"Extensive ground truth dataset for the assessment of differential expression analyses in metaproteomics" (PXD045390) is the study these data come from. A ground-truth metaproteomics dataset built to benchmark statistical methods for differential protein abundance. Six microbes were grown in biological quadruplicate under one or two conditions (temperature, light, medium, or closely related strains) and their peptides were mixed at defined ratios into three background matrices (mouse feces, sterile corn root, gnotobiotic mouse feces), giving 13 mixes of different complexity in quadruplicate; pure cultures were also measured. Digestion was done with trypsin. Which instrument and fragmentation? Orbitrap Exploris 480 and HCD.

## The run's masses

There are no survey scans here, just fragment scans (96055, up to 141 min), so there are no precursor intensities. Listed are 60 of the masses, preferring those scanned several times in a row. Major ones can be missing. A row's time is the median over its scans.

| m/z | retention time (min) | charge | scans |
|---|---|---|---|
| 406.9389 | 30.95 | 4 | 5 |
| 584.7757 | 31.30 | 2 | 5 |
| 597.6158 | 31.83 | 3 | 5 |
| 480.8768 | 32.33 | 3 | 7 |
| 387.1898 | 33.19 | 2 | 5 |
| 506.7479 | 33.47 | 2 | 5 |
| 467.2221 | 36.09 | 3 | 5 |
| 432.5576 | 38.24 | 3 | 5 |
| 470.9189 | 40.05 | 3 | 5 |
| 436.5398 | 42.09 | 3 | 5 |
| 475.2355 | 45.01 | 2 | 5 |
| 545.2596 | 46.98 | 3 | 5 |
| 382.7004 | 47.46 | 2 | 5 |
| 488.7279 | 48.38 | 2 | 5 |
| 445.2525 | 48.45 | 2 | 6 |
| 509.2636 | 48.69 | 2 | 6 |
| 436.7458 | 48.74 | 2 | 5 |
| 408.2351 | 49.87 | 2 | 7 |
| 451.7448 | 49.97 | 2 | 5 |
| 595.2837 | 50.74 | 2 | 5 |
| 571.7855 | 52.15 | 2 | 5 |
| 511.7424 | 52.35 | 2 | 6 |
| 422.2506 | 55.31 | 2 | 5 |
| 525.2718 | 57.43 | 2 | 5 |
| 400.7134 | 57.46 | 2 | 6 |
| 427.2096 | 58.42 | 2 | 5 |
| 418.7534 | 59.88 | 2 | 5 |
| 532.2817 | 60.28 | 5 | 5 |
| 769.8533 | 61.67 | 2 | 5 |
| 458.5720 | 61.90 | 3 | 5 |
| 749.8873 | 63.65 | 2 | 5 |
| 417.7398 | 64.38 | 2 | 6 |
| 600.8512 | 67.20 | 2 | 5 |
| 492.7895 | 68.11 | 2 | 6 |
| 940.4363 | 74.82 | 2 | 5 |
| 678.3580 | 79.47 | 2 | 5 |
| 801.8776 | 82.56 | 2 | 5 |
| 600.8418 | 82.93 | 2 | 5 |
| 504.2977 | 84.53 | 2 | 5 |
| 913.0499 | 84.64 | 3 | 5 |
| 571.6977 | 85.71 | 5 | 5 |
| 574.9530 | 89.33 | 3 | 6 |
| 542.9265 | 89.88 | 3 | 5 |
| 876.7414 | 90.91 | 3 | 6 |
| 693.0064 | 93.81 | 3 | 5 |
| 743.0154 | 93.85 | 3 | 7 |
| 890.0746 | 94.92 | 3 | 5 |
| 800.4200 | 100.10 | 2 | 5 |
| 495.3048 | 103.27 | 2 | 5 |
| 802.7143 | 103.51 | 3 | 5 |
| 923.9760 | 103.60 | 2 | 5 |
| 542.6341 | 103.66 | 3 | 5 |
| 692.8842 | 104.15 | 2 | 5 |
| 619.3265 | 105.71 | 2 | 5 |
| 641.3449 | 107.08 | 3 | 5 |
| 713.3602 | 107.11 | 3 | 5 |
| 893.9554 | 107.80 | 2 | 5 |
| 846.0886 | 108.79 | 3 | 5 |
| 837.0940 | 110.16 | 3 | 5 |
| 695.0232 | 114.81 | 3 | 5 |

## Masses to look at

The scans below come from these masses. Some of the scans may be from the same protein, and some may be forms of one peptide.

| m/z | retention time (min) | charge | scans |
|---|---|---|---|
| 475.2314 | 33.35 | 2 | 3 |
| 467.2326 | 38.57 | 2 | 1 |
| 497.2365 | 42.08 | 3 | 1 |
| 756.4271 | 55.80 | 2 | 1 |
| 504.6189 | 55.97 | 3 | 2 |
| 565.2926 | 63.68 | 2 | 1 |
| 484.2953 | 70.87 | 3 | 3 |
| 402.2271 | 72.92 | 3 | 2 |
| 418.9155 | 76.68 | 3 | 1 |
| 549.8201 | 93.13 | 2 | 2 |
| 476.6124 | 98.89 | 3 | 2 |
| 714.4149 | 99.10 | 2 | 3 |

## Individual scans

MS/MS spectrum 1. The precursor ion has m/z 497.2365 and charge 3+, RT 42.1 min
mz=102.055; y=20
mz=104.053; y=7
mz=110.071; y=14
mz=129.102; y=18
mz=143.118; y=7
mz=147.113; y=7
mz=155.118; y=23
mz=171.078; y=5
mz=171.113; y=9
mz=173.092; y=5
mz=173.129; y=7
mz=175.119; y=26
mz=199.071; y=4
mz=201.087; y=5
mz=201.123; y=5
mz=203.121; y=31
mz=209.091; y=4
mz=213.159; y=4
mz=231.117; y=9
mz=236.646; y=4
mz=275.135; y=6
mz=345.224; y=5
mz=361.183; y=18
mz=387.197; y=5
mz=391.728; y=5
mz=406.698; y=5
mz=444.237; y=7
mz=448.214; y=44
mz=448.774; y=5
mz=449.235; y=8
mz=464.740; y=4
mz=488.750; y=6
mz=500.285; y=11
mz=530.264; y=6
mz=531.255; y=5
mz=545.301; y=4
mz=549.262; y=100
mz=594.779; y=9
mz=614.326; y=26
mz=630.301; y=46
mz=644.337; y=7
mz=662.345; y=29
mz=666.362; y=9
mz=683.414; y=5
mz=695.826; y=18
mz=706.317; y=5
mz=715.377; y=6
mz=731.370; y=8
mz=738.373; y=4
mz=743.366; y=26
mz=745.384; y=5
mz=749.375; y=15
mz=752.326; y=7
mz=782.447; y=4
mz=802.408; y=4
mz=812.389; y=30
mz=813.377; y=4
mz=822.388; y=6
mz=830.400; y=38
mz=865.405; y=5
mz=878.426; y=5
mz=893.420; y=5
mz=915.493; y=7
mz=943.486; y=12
Likeliest peptide: VMAEGDDRAQIER
Confidence: 0.90
Other possibilities: none
Source protein: Phosphoglucosamine mutase (glmM, Q1MC77, Rhizobium johnstonii)
Assigned peaks: {"y11²⁺": 630.301, "a2": 203.121, "y1": 175.119, "imm. E": 102.055, "y12²⁺": 695.826, "y10²⁺": 594.779, "b2": 231.117, "y7²⁺": 444.237, "imm. M": 104.053, "y9²⁺": 530.264, "y4": 545.301}
Looks chimeric with: TREINESLTSGER, 3+, precursor 497.92. Ions: y3 361.183, b3 387.197, y4 448.214, b4 500.285, y5 549.262, b5 614.326, y6 662.345, b6 743.366, y7 749.375, b7 830.400, b8 943.486

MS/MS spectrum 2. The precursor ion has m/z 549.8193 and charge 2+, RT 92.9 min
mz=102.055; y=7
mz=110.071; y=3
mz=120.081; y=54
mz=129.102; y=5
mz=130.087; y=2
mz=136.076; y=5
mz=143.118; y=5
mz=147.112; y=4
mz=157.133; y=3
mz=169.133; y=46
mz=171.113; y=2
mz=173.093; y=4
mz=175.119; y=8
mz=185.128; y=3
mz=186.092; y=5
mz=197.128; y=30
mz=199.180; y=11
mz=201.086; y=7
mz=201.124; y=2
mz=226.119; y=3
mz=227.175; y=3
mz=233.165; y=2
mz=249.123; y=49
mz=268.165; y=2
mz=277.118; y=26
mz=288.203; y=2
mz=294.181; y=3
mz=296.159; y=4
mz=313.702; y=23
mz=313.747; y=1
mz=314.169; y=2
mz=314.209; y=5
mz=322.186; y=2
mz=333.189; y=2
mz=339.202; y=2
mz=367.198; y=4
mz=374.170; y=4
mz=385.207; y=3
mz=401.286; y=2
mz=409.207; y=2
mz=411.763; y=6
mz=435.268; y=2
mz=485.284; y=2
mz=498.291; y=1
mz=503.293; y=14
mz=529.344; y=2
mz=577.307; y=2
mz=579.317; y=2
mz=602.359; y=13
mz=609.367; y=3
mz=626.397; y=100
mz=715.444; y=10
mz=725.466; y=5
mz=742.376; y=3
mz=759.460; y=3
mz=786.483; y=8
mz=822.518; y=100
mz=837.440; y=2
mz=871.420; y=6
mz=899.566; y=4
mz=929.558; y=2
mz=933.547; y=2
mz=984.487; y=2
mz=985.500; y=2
Likeliest peptide: FEPVPQLLR
Confidence: 0.99
Other possibilities: none
Source protein: Phosphoglucosamine mutase (glmM, Q1MC77, Rhizobium johnstonii)
Assigned peaks: {"y5": 626.397, "y7": 822.518, "imm. F": 120.081, "a2": 249.123, "PV-CO internal": 169.133, "PV internal": 197.128, "b2": 277.118, "y5²⁺": 313.702, "LL-CO internal": 199.180, "y1": 175.119, "imm. E": 102.055, "y7²⁺": 411.763, "y6": 725.466, "b3": 374.170, "PVP internal": 294.181, "LL internal": 227.175, "PQ internal": 226.119, "y5-NH3": 609.367, "y4": 529.344, "PQL internal": 339.202, "y8-H2O": 933.547, "y2": 288.203, "y3": 401.286}

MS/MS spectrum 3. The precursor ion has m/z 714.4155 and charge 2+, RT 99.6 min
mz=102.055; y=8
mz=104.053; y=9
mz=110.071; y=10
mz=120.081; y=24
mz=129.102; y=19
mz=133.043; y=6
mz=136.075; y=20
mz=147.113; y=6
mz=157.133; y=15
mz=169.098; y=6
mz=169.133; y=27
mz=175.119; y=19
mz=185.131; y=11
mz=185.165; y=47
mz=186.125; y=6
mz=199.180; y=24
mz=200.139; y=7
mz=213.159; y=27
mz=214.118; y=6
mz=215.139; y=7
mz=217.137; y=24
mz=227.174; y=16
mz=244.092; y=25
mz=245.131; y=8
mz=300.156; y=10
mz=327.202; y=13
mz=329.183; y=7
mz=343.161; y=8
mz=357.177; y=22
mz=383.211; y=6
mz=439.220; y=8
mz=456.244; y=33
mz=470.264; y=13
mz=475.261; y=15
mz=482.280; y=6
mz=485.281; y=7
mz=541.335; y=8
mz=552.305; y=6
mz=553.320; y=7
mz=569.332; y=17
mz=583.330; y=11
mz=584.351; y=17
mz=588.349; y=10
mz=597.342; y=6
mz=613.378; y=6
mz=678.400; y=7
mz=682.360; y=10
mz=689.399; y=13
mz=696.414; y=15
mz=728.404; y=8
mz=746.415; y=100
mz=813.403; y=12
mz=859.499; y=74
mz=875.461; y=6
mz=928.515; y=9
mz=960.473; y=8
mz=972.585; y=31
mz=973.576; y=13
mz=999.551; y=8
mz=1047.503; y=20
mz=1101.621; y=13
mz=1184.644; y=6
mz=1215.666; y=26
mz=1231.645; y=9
Likeliest peptide: IVNELIGTISNVR
Confidence: 0.99
Other possibilities: none
Source protein: Phosphoglucosamine mutase (glmM, Q1MC77, Rhizobium johnstonii)
Assigned peaks: {"y7": 746.415, "y8": 859.499, "a2": 185.165, "b4": 456.244, "y9": 972.585, "b2": 213.159, "y11": 1215.666, "NE internal": 244.092, "LI-CO internal": 199.180, "NEL internal": 357.177, "y1": 175.119, "b5": 569.332, "LI internal": 227.174, "y4": 475.261, "y10": 1101.621, "y6": 689.399, "b3": 327.202, "NELI internal": 470.264, "y5": 588.349, "VNE internal": 343.161, "imm. E": 102.055, "y7-H2O": 728.404, "b4-NH3": 439.220, "a5": 541.335, "TI internal": 215.139, "VN-CO internal": 186.125, "VN internal": 214.118, "b5-NH3": 552.305}

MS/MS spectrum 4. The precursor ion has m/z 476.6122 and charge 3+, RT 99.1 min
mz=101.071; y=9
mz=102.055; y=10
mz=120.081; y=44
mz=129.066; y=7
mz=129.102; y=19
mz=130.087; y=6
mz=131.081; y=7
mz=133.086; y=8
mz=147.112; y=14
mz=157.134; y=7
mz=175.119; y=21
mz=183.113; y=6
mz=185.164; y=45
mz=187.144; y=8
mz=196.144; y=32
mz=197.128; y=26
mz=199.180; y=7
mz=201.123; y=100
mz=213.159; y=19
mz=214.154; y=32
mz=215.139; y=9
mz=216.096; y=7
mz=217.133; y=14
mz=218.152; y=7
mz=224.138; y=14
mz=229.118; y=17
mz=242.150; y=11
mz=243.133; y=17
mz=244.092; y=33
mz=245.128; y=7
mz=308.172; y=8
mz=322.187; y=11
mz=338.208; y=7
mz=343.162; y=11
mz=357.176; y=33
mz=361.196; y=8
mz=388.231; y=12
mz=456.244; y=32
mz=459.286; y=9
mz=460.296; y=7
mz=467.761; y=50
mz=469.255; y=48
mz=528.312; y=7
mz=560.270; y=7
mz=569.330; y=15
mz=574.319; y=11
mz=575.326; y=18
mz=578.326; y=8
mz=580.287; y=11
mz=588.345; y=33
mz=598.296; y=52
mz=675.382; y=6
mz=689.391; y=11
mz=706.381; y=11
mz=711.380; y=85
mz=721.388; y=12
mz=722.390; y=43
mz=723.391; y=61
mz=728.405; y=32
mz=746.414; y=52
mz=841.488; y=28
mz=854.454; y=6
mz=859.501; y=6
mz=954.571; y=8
The same neutral mass as scan 3, at another charge and at about the same time. Shared peaks include that scan's b2, b4, b5, y1, y5, y6, y7 and y8.
Likeliest peptide: IVNELIGTISNVR
Confidence: 0.99
Other possibilities: none
Source protein: Phosphoglucosamine mutase (glmM, Q1MC77, Rhizobium johnstonii)
Assigned peaks: {"y7": 746.414, "a2": 185.164, "NEL internal": 357.176, "y5": 588.345, "b4": 456.244, "y7-H2O": 728.405, "y8-H2O": 841.488, "y1": 175.119, "b2": 213.159, "b5": 569.330, "y3": 388.231, "VNE internal": 343.162, "y6": 689.391, "imm. E": 102.055, "y9-H2O": 954.571, "y8": 859.501}

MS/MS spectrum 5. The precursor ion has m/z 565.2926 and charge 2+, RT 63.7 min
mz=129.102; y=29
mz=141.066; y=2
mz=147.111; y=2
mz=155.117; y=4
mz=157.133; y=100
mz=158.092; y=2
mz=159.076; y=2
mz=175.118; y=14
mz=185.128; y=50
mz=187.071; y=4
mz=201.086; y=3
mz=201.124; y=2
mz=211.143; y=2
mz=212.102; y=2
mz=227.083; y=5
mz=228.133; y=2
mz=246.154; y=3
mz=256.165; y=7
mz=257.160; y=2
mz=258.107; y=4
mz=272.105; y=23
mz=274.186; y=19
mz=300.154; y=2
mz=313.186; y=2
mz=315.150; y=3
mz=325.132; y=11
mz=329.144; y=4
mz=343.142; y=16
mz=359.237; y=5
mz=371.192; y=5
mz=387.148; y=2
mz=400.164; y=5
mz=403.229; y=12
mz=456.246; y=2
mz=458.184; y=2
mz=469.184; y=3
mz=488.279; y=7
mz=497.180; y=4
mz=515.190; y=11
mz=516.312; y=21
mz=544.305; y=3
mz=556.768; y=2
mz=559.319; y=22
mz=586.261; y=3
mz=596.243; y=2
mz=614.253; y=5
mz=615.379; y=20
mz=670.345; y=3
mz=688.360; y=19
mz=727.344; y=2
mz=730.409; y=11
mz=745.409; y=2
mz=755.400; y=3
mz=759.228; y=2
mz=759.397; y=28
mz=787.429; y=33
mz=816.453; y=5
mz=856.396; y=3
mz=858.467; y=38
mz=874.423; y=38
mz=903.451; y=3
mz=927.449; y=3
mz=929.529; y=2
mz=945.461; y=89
Likeliest peptide: AIADAEAELAR
Confidence: 0.90
Other possibilities: none
Source protein: Phosphoglucosamine mutase (glmM, Q1MC77, Rhizobium johnstonii)
Assigned peaks: {"a2": 157.133, "y9": 945.461, "b2": 185.128, "y8": 874.423, "y7": 759.397, "y5": 559.319, "y6": 688.360, "y1": 175.118, "y4": 488.279, "b3": 256.165, "b4": 371.192, "y3": 359.237, "ADA internal": 258.107, "AD internal": 187.071, "y9-H2O": 927.449, "y2": 246.154, "AE internal": 201.086, "y6-H2O": 670.345, "AD-CO internal": 159.076, "IAD internal": 300.154, "ADAE internal": 387.148, "y1-NH3": 158.092}

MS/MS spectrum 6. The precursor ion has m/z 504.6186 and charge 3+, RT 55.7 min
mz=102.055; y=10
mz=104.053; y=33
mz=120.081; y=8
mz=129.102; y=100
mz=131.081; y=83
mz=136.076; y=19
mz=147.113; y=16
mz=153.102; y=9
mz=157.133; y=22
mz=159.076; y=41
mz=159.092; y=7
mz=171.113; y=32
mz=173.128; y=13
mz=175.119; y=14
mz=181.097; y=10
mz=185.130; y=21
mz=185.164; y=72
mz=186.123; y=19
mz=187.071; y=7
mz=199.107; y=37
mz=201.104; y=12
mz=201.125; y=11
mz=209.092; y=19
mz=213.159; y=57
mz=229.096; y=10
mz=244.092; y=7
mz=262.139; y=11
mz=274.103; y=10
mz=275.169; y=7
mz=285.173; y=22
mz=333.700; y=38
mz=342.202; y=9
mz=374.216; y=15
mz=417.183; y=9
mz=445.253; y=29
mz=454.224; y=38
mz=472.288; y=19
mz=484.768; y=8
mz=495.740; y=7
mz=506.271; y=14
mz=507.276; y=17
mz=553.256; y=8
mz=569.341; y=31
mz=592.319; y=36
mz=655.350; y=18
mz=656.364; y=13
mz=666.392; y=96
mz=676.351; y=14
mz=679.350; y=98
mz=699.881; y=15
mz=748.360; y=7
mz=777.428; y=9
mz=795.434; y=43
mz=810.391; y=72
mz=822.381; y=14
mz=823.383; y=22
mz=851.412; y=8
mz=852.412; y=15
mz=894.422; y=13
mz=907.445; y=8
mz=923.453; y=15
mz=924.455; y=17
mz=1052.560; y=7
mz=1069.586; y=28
Likeliest peptide: ISGGKPLEDIQVQK
Confidence: 0.90
Other possibilities: none
Source protein: Phosphoglucosamine mutase (glmM, Q1MC77, Rhizobium johnstonii)
Assigned peaks: {"y1-H2O": 129.102, "y9": 1069.586, "y1": 147.113, "y13²⁺": 699.881, "a2": 173.128, "y12²⁺": 656.364, "b2": 201.125, "imm. E": 102.055, "y9-NH3": 1052.560, "y2": 275.169}
Looks chimeric with: TPMSFAGAAR, 2+, precursor 504.75. Ions: y1 175.119, b2 199.107, y4 374.216, y5 445.253, y6 592.319, y7 679.350, y8 810.391, y9 907.445

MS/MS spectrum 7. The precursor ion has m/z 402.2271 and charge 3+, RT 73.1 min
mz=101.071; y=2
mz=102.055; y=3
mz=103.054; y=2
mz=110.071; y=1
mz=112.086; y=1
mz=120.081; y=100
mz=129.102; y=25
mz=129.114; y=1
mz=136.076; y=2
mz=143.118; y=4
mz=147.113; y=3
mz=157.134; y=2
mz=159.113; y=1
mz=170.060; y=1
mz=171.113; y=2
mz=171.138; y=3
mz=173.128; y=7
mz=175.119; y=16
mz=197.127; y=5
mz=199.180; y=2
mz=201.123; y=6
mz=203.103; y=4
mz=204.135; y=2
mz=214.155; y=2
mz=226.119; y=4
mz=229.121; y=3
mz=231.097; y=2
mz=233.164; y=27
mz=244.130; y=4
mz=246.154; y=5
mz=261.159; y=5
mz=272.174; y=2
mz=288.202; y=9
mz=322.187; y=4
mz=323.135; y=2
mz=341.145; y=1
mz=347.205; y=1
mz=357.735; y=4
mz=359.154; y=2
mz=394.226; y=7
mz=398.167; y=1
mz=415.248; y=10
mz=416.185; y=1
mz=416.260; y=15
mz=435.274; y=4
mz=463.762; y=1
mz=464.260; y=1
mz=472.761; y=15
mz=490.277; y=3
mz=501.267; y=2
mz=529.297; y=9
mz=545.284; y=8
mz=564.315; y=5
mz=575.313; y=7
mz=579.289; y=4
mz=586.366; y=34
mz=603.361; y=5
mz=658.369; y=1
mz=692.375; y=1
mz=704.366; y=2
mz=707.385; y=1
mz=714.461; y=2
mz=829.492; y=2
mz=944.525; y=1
Likeliest peptide: FLDDKGLGLAR
Confidence: 0.99
Other possibilities: none
Source protein: Phosphoglucosamine mutase (glmM, Q1MC77, Rhizobium johnstonii)
Assigned peaks: {"imm. F": 120.081, "y6": 586.366, "a2": 233.164, "y1": 175.119, "y4": 416.260, "y9²⁺": 472.761, "y8²⁺": 415.248, "y10²⁺": 529.297, "y2": 246.154, "b2": 261.159, "y7²⁺": 357.735, "GL-CO internal": 143.118, "DK internal": 244.130, "y7": 714.461, "y8": 829.492, "GL internal": 171.113, "DDK internal": 359.154, "imm. R": 129.114, "imm. R-NH3": 112.086}

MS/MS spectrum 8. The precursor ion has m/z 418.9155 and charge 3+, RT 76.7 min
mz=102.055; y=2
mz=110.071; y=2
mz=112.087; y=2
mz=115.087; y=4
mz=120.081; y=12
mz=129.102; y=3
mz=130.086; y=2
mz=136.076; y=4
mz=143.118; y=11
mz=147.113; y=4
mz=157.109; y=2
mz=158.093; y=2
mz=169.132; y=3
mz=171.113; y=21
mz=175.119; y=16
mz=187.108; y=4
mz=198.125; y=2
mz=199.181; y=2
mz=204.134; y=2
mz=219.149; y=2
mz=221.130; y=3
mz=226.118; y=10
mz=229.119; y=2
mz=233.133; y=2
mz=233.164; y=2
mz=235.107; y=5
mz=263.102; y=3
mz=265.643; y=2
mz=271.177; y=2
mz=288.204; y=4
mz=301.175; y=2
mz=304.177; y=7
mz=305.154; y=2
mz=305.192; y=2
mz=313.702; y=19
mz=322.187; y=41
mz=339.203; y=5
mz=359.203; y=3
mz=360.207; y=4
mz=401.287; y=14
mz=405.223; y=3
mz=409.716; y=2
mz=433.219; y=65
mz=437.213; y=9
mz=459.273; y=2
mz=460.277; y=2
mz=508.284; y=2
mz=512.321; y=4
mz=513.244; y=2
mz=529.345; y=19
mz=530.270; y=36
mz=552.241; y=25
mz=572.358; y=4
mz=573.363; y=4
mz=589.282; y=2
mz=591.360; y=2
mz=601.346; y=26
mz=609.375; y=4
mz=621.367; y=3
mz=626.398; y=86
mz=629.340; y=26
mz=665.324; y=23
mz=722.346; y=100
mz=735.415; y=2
Relative to scan 2, this peptide measures about 156.10 Da heavier. The peaks in common include scan 2's y1, y2, y3, y4, y5 and y5²⁺. Moved by the same mass: that scan's b2 to 433.219 (b3 here), b3 to 530.270 (b4 here).
Likeliest peptide: RFEPVPQLLR
Confidence: 0.99
Other possibilities: none
Source protein: Phosphoglucosamine mutase (glmM, Q1MC77, Rhizobium johnstonii)
Assigned peaks: {"y5": 626.398, "b3": 433.219, "b4": 530.270, "a5": 601.346, "b5": 629.340, "y5²⁺": 313.702, "y4": 529.345, "y1": 175.119, "y3": 401.287, "imm. F": 120.081, "PQ internal": 226.118, "b2": 304.177, "PQL internal": 339.203, "y2": 288.204, "y5-NH3": 609.375, "y4-NH3": 512.321, "a3": 405.223, "y1-H2O": 157.109, "imm. E": 102.055, "imm. R-NH3": 112.087, "PQ-CO internal": 198.125, "y5-NH3²⁺": 305.192, "b4²⁺": 265.643, "b4-NH3": 513.244, "y2-NH3": 271.177, "y1-NH3": 158.093}

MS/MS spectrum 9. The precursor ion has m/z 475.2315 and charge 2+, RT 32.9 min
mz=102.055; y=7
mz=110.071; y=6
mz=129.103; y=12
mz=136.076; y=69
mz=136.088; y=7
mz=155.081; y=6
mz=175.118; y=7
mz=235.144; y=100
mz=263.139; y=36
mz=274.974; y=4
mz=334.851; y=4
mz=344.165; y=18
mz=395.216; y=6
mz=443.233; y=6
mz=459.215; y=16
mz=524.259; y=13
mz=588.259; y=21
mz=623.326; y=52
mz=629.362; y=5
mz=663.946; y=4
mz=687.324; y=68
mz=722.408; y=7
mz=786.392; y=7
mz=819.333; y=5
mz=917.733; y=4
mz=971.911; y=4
Likeliest peptide: YVVEHM[+15.9949]R
Confidence: 0.99
Other possibilities: none
Source protein: Phosphoglucosamine mutase (glmM, Q1MC77, Rhizobium johnstonii)
Assigned peaks: {"a2": 235.144, "imm. Y": 136.076, "y5": 687.324, "y5-CH4SO": 623.326, "b2": 263.139, "y4": 588.259, "y5²⁺": 344.165, "y3": 459.215, "y4-CH4SO": 524.259, "y1": 175.118, "y6": 786.392, "imm. E": 102.055, "y3-CH4SO": 395.216, "imm. H": 110.071, "parent-CH4SO²⁺": 443.233}

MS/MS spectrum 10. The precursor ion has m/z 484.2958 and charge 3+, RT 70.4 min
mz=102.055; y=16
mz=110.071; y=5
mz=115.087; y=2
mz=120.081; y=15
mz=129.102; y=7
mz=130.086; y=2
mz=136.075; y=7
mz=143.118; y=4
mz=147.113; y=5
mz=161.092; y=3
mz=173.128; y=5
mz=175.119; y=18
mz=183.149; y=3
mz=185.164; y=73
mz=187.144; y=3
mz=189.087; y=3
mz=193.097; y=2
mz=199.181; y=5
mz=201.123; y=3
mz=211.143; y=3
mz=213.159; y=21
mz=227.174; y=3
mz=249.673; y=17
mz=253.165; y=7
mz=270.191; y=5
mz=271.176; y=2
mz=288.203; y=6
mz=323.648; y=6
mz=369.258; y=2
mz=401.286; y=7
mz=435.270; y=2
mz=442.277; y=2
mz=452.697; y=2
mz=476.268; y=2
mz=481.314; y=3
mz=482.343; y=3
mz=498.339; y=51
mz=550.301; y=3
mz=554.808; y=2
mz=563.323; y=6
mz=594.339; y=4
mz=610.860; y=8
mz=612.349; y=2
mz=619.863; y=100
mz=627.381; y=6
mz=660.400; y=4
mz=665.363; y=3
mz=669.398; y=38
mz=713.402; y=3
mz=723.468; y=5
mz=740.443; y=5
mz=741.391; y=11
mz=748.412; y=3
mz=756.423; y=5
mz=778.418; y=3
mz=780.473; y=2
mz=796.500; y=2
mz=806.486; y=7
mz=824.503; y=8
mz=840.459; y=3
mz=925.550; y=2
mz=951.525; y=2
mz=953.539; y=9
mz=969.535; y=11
Likeliest peptide: LVIRPSGTEPLIR
Confidence: 0.99
Other possibilities: none
Source protein: Phosphoglucosamine mutase (glmM, Q1MC77, Rhizobium johnstonii)
Assigned peaks: {"y11²⁺": 619.863, "a2": 185.164, "y4": 498.339, "y12²⁺": 669.398, "b2": 213.159, "y1": 175.119, "y4²⁺": 249.673, "imm. E": 102.055, "y9": 969.535, "b9": 953.539, "b8": 824.503, "y11-H2O²⁺": 610.860, "y3": 401.286, "b8-H2O": 806.486, "y10²⁺": 563.323, "y2": 288.203, "y5": 627.381, "y2-H2O": 270.191, "LI-CO internal": 199.181, "LI internal": 227.174, "PL-CO internal": 183.149, "PL internal": 211.143, "b4": 482.343, "y4-NH3": 481.314, "y9-H2O": 951.525, "y2-NH3": 271.176, "a9": 925.550, "y10-NH3²⁺": 554.808, "VIR internal": 369.258, "a8": 796.500, "y9-H2O²⁺": 476.268}

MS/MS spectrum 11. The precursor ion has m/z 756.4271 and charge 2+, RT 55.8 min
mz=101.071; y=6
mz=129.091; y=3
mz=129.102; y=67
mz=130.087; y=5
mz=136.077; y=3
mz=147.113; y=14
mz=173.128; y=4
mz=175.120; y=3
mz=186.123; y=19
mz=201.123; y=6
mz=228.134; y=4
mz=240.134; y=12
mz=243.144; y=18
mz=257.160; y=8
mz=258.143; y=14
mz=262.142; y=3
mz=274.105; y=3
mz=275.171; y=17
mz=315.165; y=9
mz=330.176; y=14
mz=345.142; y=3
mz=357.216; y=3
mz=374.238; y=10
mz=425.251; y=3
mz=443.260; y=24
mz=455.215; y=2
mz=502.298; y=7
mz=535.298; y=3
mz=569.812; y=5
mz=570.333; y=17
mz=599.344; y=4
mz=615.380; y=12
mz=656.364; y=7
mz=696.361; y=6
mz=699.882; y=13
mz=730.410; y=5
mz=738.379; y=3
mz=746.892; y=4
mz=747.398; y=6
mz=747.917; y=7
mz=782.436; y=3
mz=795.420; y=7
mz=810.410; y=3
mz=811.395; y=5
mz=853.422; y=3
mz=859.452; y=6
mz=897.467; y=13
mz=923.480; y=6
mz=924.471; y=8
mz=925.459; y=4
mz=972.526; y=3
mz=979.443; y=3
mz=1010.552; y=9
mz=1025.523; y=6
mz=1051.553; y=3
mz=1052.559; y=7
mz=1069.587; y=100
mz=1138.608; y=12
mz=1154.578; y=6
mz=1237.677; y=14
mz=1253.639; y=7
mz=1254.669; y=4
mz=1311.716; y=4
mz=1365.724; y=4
Same neutral mass as scan 6, at another charge and at about the same time. The peaks in common include that scan's b2, y1, y2, y9, y12²⁺ and y13²⁺.
Likeliest peptide: ISGGKPLEDIQVQK
Confidence: 0.99
Other possibilities: none
Source protein: Phosphoglucosamine mutase (glmM, Q1MC77, Rhizobium johnstonii)
Assigned peaks: {"y9": 1069.587, "y1-H2O": 129.102, "b5": 443.260, "GK internal": 186.123, "GGK internal": 243.144, "y2": 275.171, "SGGK internal": 330.176, "b12": 1237.677, "b3": 258.143, "y1": 147.113, "b9": 897.467, "y13²⁺": 699.882, "b3-H2O": 240.134, "b11": 1138.608, "y5": 615.380, "y3": 374.238, "b4": 315.165, "b10": 1010.552, "y2-H2O": 257.160, "y12²⁺": 656.364, "y9-NH3": 1052.559, "parent-NH3²⁺": 747.917, "y4": 502.298, "b2": 201.123, "y7": 859.452, "imm. Q": 101.071, "y6": 730.410, "y1-NH3": 130.087, "b11²⁺": 569.812, "QV internal": 228.134, "a2": 173.128, "b13": 1365.724, "y10²⁺": 599.344, "y12": 1311.716, "y3-NH3": 357.216, "y8": 972.526, "b8": 782.436, "b5-H2O": 425.251, "y9²⁺": 535.298, "PLED internal": 455.215}

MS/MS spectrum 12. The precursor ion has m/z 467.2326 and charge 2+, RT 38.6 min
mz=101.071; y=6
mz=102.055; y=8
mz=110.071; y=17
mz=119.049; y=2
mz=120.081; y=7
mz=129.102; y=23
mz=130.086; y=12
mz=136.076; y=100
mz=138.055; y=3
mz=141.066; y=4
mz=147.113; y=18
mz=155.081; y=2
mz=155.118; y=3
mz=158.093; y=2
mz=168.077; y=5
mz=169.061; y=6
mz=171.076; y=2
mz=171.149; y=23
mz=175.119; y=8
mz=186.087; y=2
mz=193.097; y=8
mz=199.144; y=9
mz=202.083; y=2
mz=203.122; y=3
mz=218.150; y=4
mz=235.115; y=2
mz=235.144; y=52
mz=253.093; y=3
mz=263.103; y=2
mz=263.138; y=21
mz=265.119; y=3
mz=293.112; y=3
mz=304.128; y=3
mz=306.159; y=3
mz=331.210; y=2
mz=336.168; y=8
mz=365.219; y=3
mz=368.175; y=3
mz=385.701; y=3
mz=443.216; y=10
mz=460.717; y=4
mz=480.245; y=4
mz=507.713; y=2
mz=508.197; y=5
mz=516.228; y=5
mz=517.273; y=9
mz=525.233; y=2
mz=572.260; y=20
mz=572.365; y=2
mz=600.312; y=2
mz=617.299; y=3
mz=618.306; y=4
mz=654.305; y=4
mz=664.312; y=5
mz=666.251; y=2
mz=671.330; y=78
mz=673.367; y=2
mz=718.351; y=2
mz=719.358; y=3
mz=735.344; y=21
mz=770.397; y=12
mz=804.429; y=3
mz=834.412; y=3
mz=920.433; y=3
Relative to scan 9, this peptide measures about 16.00 Da lighter. Recurring here: that scan's b2 and y1. Moved by the same mass, divided by the ion's charge: that scan's y3 to 443.216, y4 to 572.260, y5 to 671.330, y5²⁺ to 336.168, y6 to 770.397.
Likeliest peptide: YVVEHMR
Confidence: 0.99
Other possibilities: none
Source protein: Phosphoglucosamine mutase (glmM, Q1MC77, Rhizobium johnstonii)
Assigned peaks: {"imm. Y": 136.076, "y5": 671.330, "a2": 235.144, "b2": 263.138, "y4": 572.260, "imm. H": 110.071, "y6": 770.397, "y3": 443.216, "imm. E": 102.055, "y5²⁺": 336.168, "y1": 175.119, "y5-NH3": 654.305, "y2": 306.159, "y6²⁺": 385.701, "y1-NH3": 158.093}
Looks chimeric with: VVAM[+15.9949]GEGVR, 2+, precursor 467.24. Ions: b2 199.144, y3 331.210, y5 517.273, y6 664.312, y7 735.344, y8 834.412

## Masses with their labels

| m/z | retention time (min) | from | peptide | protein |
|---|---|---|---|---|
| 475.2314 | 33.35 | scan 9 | YVVEHM[+15.9949]R | glmM |
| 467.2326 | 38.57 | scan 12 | YVVEHMR | glmM |
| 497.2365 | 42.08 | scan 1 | VMAEGDDRAQIER | glmM |
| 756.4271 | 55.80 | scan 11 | ISGGKPLEDIQVQK | glmM |
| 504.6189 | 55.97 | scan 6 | ISGGKPLEDIQVQK | glmM |
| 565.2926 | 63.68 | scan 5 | AIADAEAELAR | glmM |
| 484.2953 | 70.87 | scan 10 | LVIRPSGTEPLIR | glmM |
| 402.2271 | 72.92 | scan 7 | FLDDKGLGLAR | glmM |
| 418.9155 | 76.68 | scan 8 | RFEPVPQLLR | glmM |
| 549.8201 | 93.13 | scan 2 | FEPVPQLLR | glmM |
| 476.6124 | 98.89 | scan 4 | IVNELIGTISNVR | glmM |
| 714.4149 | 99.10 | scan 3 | IVNELIGTISNVR | glmM |

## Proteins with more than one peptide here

- Scans 1, 2, 3, 4, 5, 6, 7, 8, 9, 10, 11 and 12: 9 peptides of Phosphoglucosamine mutase (glmM, Q1MC77, Rhizobium johnstonii). These scans cover residues 296-306, 313-319, 368-377, 381-405 and 409-447 of its 450 residues.